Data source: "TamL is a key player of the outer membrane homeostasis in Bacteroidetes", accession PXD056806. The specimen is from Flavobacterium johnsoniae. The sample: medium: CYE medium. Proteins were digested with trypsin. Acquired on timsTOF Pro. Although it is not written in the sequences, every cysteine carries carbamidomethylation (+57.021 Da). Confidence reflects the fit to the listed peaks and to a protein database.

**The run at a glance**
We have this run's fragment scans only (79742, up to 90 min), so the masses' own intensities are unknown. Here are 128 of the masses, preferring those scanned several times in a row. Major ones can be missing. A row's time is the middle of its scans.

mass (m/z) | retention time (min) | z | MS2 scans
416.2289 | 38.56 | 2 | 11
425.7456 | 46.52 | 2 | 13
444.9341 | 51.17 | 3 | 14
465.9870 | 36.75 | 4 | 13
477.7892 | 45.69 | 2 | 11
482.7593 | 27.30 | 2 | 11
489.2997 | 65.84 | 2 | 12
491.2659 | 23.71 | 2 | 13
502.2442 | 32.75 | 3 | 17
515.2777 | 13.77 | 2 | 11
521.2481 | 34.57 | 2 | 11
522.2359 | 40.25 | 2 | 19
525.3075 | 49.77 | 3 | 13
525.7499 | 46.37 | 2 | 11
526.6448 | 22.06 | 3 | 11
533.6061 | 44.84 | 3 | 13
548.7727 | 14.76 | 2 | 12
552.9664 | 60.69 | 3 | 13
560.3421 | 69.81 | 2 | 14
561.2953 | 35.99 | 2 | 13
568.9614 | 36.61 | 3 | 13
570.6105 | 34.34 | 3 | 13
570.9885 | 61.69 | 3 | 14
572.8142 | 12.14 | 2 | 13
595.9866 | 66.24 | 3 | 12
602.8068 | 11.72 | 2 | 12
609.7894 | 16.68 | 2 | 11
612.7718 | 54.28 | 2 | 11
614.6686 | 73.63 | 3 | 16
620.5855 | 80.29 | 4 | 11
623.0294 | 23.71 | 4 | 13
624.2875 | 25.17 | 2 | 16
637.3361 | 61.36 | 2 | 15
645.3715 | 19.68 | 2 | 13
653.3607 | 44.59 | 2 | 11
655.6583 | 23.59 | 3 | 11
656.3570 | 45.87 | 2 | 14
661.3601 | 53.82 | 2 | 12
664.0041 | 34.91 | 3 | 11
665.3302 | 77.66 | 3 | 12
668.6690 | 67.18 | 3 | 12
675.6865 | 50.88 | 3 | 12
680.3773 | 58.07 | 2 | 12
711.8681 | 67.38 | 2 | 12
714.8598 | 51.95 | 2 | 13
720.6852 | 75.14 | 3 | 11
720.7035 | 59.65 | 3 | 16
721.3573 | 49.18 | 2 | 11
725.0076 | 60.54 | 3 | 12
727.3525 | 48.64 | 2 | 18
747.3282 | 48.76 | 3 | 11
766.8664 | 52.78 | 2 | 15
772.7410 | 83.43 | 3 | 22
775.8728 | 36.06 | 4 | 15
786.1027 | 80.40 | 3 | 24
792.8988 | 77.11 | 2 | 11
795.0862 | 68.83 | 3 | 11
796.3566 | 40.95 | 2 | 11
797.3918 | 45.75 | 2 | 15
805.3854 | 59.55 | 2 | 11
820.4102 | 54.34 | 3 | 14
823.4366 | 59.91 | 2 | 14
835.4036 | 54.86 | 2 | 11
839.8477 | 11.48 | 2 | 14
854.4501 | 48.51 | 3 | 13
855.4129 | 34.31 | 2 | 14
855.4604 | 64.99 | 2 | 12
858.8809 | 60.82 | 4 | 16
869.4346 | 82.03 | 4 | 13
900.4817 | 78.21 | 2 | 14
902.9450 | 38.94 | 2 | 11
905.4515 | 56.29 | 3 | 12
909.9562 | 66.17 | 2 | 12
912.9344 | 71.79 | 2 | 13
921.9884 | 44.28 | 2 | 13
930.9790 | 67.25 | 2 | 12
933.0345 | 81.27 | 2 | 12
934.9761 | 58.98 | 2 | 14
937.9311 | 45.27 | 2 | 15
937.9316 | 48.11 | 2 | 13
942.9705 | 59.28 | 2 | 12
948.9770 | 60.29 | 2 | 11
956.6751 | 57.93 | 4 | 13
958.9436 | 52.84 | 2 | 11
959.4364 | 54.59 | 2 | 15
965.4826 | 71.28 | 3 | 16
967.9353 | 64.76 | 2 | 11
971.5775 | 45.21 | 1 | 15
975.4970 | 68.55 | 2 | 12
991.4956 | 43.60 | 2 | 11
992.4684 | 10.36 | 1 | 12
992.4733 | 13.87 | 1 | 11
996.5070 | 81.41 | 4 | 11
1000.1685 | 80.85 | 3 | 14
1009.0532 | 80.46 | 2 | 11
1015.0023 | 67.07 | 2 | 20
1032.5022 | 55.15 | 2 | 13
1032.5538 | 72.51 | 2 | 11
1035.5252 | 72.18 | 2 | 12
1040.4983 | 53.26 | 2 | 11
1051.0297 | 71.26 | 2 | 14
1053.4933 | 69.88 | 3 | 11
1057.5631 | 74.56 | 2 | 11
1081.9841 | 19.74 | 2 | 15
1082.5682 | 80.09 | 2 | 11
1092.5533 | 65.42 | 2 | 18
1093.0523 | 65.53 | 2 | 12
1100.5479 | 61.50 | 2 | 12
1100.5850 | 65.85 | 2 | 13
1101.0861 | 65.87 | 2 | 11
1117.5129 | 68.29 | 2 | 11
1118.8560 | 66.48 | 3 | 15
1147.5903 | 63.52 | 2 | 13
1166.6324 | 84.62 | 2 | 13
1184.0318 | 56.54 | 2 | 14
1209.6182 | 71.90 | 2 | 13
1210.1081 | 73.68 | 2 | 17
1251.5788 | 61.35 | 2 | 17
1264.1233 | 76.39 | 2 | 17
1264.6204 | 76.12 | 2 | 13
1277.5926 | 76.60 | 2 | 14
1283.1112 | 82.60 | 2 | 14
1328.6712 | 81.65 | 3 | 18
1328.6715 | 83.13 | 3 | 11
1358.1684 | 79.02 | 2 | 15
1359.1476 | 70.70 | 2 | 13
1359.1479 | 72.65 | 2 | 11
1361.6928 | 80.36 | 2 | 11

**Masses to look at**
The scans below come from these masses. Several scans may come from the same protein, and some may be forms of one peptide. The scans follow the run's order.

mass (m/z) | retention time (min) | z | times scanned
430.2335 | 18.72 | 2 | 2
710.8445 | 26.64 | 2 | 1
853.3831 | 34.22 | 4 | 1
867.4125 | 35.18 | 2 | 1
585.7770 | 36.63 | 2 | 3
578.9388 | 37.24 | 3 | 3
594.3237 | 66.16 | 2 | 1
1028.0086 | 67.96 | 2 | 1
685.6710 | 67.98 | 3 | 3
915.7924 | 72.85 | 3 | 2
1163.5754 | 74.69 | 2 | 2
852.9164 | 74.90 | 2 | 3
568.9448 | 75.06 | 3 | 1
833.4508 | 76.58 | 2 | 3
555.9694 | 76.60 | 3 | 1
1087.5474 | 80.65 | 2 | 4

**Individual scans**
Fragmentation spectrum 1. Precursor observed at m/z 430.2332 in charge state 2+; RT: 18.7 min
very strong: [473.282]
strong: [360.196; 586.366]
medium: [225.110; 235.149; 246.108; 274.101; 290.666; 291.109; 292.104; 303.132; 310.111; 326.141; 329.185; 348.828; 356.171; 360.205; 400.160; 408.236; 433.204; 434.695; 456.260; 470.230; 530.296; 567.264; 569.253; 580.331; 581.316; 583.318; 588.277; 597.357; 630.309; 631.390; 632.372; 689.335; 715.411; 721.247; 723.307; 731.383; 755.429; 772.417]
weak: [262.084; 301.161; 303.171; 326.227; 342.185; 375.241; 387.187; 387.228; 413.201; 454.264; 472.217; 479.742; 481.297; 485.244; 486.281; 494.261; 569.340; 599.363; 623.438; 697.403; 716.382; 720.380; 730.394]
Top candidate: SGELLGQR
Confidence in the match: firm
Protein: cAMP-binding domain of CRP or a regulatory subunit of cAMP-dependent protein kinases (SAMN05444388_105278, A0A1M5P8Y2)
Annotated peaks:
y3 360.196
y4 473.282
y5 586.366
y6 715.411
y7 772.417
b3 274.101
b4 387.187
y4-17 456.260
y5-17 569.340
y6-18 697.403
a3 246.108

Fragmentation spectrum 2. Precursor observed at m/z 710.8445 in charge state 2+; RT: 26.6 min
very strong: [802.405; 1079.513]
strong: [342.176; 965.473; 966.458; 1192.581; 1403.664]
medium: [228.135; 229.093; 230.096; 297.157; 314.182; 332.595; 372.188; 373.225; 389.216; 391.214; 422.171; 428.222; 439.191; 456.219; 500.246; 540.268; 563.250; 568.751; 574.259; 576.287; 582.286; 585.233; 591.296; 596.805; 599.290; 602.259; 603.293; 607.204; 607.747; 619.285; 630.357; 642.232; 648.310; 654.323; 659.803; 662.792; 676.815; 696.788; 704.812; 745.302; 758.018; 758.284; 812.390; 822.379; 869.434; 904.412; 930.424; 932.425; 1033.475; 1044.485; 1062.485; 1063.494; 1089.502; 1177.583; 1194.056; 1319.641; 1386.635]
Top candidate: NNINYGDLQNQK
Confidence in the match: firm
Protein: Surface antigen (D15) (Fjoh_1690, A5FJ90)
Annotated peaks:
y3 389.216
y5 630.357
y7 802.405
y8 965.473
y9 1079.513
y9^2 540.268
y10 1192.581
y10^2 596.805
b2 229.093
b3 342.176
b4 456.219
b5 619.285
b8 904.412
y3-17 372.188
y4-17 500.246
y9-17 1062.485
b4-17 439.191
b5-17 602.259
a3 314.182
a4 428.222
int NI 228.135
y9-17+i 1063.494

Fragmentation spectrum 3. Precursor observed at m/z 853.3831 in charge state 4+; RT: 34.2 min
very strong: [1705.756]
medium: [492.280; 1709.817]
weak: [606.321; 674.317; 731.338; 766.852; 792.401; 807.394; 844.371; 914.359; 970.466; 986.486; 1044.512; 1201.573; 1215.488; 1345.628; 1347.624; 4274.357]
Top candidate: none found

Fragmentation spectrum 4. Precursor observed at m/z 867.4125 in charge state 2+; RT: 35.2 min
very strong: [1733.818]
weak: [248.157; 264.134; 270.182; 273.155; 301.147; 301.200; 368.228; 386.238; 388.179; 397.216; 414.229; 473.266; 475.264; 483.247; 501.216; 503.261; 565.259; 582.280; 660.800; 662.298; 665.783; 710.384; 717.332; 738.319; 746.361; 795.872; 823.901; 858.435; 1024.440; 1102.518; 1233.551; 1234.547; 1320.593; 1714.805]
Top candidate: SGVGISMYNDKNGYTK
Confidence in the match: firm
Protein: Type IX secretion system membrane protein, PorP/SprF family (SAMN05444388_108157, A0A1M5RI41)
Annotated peaks:
y2 248.157
y5 582.280
y6 710.384
y9 1102.518
y10 1233.551
y11 1320.593
y11^2 660.800
y12^2 717.332
y15^2 823.901
b4 301.147
b5 414.229
b10 1024.440
b13^2 662.298
y5-17 565.259
b6-18 483.247
a4 273.155
a5 386.238
precursor 1733.818
y10+i 1234.547

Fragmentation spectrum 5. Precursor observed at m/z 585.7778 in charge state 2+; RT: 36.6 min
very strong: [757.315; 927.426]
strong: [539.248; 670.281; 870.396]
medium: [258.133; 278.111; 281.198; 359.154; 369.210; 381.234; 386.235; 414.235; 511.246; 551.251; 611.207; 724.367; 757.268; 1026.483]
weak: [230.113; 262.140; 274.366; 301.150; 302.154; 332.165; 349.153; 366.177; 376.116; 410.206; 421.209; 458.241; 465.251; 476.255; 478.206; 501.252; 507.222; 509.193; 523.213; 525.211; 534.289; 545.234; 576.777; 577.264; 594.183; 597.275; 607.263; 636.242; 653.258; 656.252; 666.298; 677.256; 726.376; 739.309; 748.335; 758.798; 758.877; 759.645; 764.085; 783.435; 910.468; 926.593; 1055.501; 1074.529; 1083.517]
Against scan 4, this peptide measures about 563.27 Da lighter. The peaks in common include scan 4's b4 and b5. Shifted by that mass: scan 4's y9 to 539.248 (y4 here), y10 to 670.281 (y5 here), y11 to 757.315 (y6 here).
Top candidate: SGVGISMYNDK
Confidence in the match: firm
Protein: Type IX secretion system membrane protein, PorP/SprF family (SAMN05444388_108157, A0A1M5RI41)
Annotated peaks:
y2 262.140
y4 539.248
y5 670.281
y6 757.315
y7 870.396
y8 927.426
y9 1026.483
y10 1083.517
b4 301.150
b5 414.235
y3-17 359.154
y5-17 653.258
y6-18 739.309
precursor-18^2 576.777
precursor-17^2 577.264
int YN 278.111
int ISM 332.165

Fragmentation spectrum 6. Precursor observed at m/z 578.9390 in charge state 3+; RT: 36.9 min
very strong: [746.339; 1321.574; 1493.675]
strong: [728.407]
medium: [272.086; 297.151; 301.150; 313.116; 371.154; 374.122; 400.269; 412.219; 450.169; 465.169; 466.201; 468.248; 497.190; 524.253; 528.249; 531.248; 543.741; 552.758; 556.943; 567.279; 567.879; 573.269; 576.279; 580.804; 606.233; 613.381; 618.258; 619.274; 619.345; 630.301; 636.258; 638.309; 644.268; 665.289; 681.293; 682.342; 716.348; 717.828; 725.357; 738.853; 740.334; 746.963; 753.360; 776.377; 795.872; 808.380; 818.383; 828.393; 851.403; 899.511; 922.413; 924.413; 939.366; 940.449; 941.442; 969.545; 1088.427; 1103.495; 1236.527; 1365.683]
Relative to scan 4, the neutral mass is about 0.98 Da heavier. The peaks in common include scan 4's b4. Shifted by that mass, divided by the ion's charge: scan 4's y9 to 1103.495, y11 to 1321.574, y12^2 to 717.828.
Top candidate: SGVGISMYNDKN(+0.98)GYTK
Confidence in the match: fair
Runners-up: SGVGISMYN(+0.98)DKNGYTK (speculative)
The peaks do not settle the modification site.
Protein: Type IX secretion system membrane protein, PorP/SprF family (SAMN05444388_108157, A0A1M5RI41)
Annotated peaks, taking the likeliest candidate:
y4 468.248
y8 940.449
y9 1103.495
y11 1321.574
y12^2 717.828
y13^2 746.339
y14^2 795.872
b4 301.150
y7-18 808.380
y8-18 922.413
y9-17^2 543.741
precursor-17^3 573.269

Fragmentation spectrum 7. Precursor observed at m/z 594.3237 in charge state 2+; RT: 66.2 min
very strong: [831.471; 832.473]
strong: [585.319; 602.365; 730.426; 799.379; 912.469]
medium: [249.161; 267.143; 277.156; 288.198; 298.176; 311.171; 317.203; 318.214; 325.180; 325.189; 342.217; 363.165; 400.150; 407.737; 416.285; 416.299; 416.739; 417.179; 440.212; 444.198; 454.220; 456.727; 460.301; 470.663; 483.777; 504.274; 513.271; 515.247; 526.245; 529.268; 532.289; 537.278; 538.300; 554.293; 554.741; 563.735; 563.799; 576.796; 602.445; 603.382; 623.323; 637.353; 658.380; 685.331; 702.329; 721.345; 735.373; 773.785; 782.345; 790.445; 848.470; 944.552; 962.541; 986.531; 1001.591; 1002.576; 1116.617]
Top candidate: AN(+0.98)GLTQWVGIK
Confidence in the match: firm
Protein: Type IX secretion system membrane protein, PorP/SprF family (SAMN05444388_108157, A0A1M5RI41)
Annotated peaks:
y4 416.285
y5 602.365
y6 730.426
y7 831.471
y8 944.552
y9 1001.591
y10 1116.617
b5-18 440.212
precursor-18^2 585.319

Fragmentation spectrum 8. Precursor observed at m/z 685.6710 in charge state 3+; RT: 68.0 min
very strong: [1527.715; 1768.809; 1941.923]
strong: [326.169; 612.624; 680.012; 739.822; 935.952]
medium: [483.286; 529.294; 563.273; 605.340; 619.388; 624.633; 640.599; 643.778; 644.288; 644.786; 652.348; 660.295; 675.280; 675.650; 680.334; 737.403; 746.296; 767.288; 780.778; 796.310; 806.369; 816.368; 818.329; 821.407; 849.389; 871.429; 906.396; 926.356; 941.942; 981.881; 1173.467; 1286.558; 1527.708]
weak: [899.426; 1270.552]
Top candidate: LAETLLQLHDDFGENPDK
Confidence in the match: good
Protein: cAMP-binding domain of CRP or a regulatory subunit of cAMP-dependent protein kinases (SAMN05444388_105278, A0A1M5P8Y2)
Annotated peaks:
y7 806.369
y10 1173.467
y11 1286.558
y11^2 643.778
y13 1527.708
y15^2 871.429
y16^2 935.952
y17 1941.923

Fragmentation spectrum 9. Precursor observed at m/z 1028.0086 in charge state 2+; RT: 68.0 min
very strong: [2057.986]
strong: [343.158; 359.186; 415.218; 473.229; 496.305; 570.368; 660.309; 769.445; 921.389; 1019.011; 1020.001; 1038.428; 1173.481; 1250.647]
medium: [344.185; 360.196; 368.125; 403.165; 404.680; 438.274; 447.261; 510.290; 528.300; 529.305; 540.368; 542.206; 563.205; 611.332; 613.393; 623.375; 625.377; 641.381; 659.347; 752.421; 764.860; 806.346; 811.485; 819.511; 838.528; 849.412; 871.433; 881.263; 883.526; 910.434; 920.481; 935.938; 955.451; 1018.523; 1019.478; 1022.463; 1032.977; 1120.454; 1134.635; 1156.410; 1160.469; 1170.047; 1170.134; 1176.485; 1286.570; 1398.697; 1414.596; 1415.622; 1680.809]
Same neutral mass as scan 8, in a different charge state and at about the same time. Shared peaks include scan 8's y10, y11, y15^2 and y16^2.
Top candidate: LAETLLQLHDDFGENPDK
Confidence in the match: firm
Protein: cAMP-binding domain of CRP or a regulatory subunit of cAMP-dependent protein kinases (SAMN05444388_105278, A0A1M5P8Y2)
Annotated peaks:
y3 359.186
y4 473.229
y8 921.389
y10 1173.481
y11 1286.570
y12 1414.596
y15^2 871.433
y16^2 935.938
b4 415.218
b5 528.300
b6 641.381
b7 769.445
b9^2 510.290
b10 1134.635
b6-18 623.375
b7-17 752.421
a6 613.393
precursor-18^2 1019.011
precursor-17^2 1019.478

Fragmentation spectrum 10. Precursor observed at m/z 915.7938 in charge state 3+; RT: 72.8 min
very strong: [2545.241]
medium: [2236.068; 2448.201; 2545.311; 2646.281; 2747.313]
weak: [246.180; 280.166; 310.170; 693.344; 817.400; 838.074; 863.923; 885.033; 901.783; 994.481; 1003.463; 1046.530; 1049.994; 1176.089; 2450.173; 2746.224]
Top candidate: VTPPYSLFNNINYGDLQNQKEYK
Confidence in the match: good
Protein: Surface antigen (D15) (Fjoh_1690, A5FJ90)
Annotated peaks:
y2 310.170
y11^2 693.344
y14^2 863.923
y16^2 994.481
y19^2 1176.089
y20 2448.201
y21 2545.241
y22 2646.281
b3-18 280.166

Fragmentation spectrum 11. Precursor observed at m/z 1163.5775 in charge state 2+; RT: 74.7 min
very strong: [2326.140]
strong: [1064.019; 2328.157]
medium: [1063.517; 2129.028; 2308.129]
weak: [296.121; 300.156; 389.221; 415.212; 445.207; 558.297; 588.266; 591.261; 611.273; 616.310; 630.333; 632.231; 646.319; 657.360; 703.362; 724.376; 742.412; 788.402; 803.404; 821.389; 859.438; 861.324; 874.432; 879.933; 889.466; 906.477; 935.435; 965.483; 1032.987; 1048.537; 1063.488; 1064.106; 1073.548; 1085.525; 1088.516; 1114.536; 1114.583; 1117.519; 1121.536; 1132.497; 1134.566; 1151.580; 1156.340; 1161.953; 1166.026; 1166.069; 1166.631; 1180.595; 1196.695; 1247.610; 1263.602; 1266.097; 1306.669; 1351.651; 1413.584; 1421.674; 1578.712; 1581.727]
Top candidate: VTPPYSLFN(+0.98)NINYGDLQNQK
Confidence in the match: tentative
Runners-up: VTPPYSLFNN(+0.98)INYGDLQNQK (speculative)
The peaks do not settle the modification site.
Protein: Surface antigen (D15) (Fjoh_1690, A5FJ90), if the peptide is right
Annotated peaks, taking the likeliest candidate:
y3 389.221
y8 965.483
y11 1306.669
y12 1421.674
y18^2 1063.517
b5 558.297
b10 1134.566
b11 1247.610
b14 1581.727
b10-17 1117.519
precursor 2326.140
y18^2+i 1064.019

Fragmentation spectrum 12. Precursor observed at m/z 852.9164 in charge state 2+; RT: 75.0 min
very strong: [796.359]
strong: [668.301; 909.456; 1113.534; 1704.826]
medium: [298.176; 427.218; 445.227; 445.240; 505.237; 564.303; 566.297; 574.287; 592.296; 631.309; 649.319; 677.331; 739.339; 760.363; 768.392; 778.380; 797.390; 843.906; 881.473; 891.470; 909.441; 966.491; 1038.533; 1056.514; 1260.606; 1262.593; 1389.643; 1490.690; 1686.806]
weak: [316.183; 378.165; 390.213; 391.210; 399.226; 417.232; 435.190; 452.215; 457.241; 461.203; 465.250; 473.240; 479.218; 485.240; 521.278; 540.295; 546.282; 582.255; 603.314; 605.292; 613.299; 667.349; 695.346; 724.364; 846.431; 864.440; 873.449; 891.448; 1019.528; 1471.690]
Top candidate: TLTEFGFLGAYDQSR
Confidence in the match: firm
Protein: Surface antigen (D15) (Fjoh_1690, A5FJ90)
Annotated peaks:
y3 390.213
y4 505.237
y5 668.301
y6 739.339
y7 796.359
y8 909.441
y9 1056.514
y10 1113.534
y11 1260.606
y12 1389.643
y13 1490.690
b3 316.183
b4 445.227
b5 592.296
b6 649.319
b9 966.491
b3-18 298.176
b4-18 427.218
b5-18 574.287
b6-18 631.309
b7-18 778.380
b8-18 891.470
b10-18 1019.528
a4 417.232
a5 564.303
precursor-18^2 843.906
precursor 1704.826
int TEF 378.165
int TEFG 435.190
int FGFL 465.250

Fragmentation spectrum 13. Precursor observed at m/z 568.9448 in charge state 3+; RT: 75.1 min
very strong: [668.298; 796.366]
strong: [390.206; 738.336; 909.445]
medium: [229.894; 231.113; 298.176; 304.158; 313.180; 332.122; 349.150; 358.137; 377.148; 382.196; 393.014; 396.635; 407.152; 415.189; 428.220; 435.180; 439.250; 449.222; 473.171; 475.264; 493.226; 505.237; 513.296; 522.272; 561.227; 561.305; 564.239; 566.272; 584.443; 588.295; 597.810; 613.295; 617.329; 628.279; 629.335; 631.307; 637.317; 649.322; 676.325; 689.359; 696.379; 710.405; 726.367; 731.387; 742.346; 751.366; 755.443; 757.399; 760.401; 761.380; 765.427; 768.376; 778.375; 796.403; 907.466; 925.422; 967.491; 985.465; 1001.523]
The same neutral mass as scan 12, at another charge and at about the same time. Shared peaks include scan 12's b6, y3, y4, y5, y7 and y8.
Top candidate: TLTEFGFLGAYDQSR
Confidence in the match: good
Protein: Surface antigen (D15) (Fjoh_1690, A5FJ90)
Annotated peaks:
y3 390.206
y4 505.237
y5 668.298
y7 796.366
y8 909.445
b6 649.322
b7 796.403
b3-18 298.176
b6-18 631.307
b7-18 778.375

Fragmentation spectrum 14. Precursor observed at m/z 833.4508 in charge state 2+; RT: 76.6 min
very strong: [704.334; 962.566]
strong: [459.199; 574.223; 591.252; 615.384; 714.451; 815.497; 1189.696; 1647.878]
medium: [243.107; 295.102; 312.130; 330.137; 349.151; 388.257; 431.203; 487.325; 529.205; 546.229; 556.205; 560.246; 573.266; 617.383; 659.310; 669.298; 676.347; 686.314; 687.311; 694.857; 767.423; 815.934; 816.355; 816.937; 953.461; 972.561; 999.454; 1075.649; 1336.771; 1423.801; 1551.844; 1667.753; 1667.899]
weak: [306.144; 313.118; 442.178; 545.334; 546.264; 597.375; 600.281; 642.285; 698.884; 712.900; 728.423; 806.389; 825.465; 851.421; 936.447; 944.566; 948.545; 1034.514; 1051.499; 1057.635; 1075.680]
Top candidate: NQSFNIFTVQVGLAK
Confidence in the match: firm
Protein: Surface antigen (D15) (Fjoh_1690, A5FJ90)
Annotated peaks:
y4 388.257
y5 487.325
y6 615.384
y7 714.451
y8 815.497
y9 962.566
y10 1075.649
y11 1189.696
y12 1336.771
y13 1423.801
y14 1551.844
b2 243.107
b3 330.137
b5 591.252
b6 704.334
b7 851.421
y9-18 944.566
y10-18 1057.635
y14-18^2 767.423
b3-18 312.130
b3-17 313.118
b4-18 459.199
b5-17 574.223
b6-18 686.314
b6-17 687.311
int SFN 349.151

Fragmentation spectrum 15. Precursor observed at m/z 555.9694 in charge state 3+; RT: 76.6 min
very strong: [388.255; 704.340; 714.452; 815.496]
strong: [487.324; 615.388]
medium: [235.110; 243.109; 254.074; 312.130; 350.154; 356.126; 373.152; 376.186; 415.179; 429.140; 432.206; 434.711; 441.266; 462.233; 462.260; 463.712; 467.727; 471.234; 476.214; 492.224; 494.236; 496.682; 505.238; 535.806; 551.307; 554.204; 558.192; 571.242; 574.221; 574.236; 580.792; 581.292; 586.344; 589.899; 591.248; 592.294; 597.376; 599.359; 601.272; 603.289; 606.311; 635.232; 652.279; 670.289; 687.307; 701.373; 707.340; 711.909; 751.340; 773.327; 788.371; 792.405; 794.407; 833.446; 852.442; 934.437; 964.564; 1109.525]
Same neutral mass as scan 14, in a different charge state and at about the same time. Recurring here: scan 14's b2, b5, b6, y4, y5, y6, y7 and y8.
Top candidate: NQSFNIFTVQVGLAK
Confidence in the match: firm
Protein: Surface antigen (D15) (Fjoh_1690, A5FJ90)
Annotated peaks:
y4 388.255
y5 487.324
y6 615.388
y7 714.452
y8 815.496
b2 243.109
b5 591.248
b6 704.340
y11-18^2 586.344
b3-18 312.130
b5-17 574.221
b6-17 687.307
b8-18 934.437
precursor^2 833.446
int SF 235.110
int SFNI 462.233

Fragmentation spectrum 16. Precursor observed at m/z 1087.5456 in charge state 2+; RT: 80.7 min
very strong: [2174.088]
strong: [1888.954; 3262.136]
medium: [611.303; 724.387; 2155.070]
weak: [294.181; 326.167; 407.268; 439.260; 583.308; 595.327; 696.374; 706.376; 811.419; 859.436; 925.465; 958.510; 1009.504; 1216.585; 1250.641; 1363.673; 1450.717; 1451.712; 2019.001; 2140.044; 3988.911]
Top candidate: GVEPDLLSNYQVYTGMIFK
Confidence in the match: firm
Protein: Type IX secretion system membrane protein, PorP/SprF family (SAMN05444388_108157, A0A1M5RI41)
Annotated peaks:
y2 294.181
y3 407.268
y5 595.327
y6 696.374
y7 859.436
y8 958.510
y11 1363.673
y12 1450.717
y16 1888.954
y17^2 1009.504
b6 611.303
b7 724.387
b8 811.419
b9 925.465
b11 1216.585
b7-18 706.376
a6 583.308
precursor 2174.088

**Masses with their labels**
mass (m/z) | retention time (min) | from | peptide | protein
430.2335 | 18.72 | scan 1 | SGELLGQR | cAMP-binding domain of CRP or a regulatory subunit of cAMP-dependent protein kinases (A0A1M5P8Y2)
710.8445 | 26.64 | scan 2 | NNINYGDLQNQK | Surface antigen (D15) (A5FJ90)
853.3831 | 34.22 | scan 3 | unknown | -
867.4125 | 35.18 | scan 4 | SGVGISMYNDKNGYTK | Type IX secretion system membrane protein, PorP/SprF family (A0A1M5RI41)
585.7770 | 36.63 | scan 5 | SGVGISMYNDK | Type IX secretion system membrane protein, PorP/SprF family (A0A1M5RI41)
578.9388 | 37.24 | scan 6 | SGVGISMYNDKN(+0.98)GYTK (site uncertain) | Type IX secretion system membrane protein, PorP/SprF family (A0A1M5RI41)
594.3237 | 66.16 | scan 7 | AN(+0.98)GLTQWVGIK | Type IX secretion system membrane protein, PorP/SprF family (A0A1M5RI41)
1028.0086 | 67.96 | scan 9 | LAETLLQLHDDFGENPDK | cAMP-binding domain of CRP or a regulatory subunit of cAMP-dependent protein kinases (A0A1M5P8Y2)
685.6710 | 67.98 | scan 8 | LAETLLQLHDDFGENPDK | cAMP-binding domain of CRP or a regulatory subunit of cAMP-dependent protein kinases (A0A1M5P8Y2)
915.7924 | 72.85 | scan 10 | VTPPYSLFNNINYGDLQNQKEYK | Surface antigen (D15) (A5FJ90)
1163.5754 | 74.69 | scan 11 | VTPPYSLFN(+0.98)NINYGDLQNQK (only a guess) | Surface antigen (D15) (A5FJ90), if the peptide is right
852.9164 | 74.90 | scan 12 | TLTEFGFLGAYDQSR | Surface antigen (D15) (A5FJ90)
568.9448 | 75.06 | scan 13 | TLTEFGFLGAYDQSR | Surface antigen (D15) (A5FJ90)
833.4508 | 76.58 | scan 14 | NQSFNIFTVQVGLAK | Surface antigen (D15) (A5FJ90)
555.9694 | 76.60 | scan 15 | NQSFNIFTVQVGLAK | Surface antigen (D15) (A5FJ90)
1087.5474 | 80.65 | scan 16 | GVEPDLLSNYQVYTGMIFK | Type IX secretion system membrane protein, PorP/SprF family (A0A1M5RI41)

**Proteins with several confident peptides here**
- Scans 1, 8 and 9: 2 peptides of cAMP-binding domain of CRP or a regulatory subunit of cAMP-dependent protein kinases (SAMN05444388_105278, A0A1M5P8Y2). These scans cover residues 78-85 and 154-171 of its 226 residues.
- Scans 2, 10, 12, 13, 14 and 15: 4 peptides of Surface antigen (D15) (Fjoh_1690, A5FJ90). These scans cover residues 549-563, 633-655 and 737-751 of its 900 residues. Scan 11 may belong here too.
- Scans 4, 5, 6, 7 and 16: 4 peptides of Type IX secretion system membrane protein, PorP/SprF family (SAMN05444388_108157, A0A1M5RI41). These scans cover residues 80-90, 108-123 and 217-235 of its 352 residues.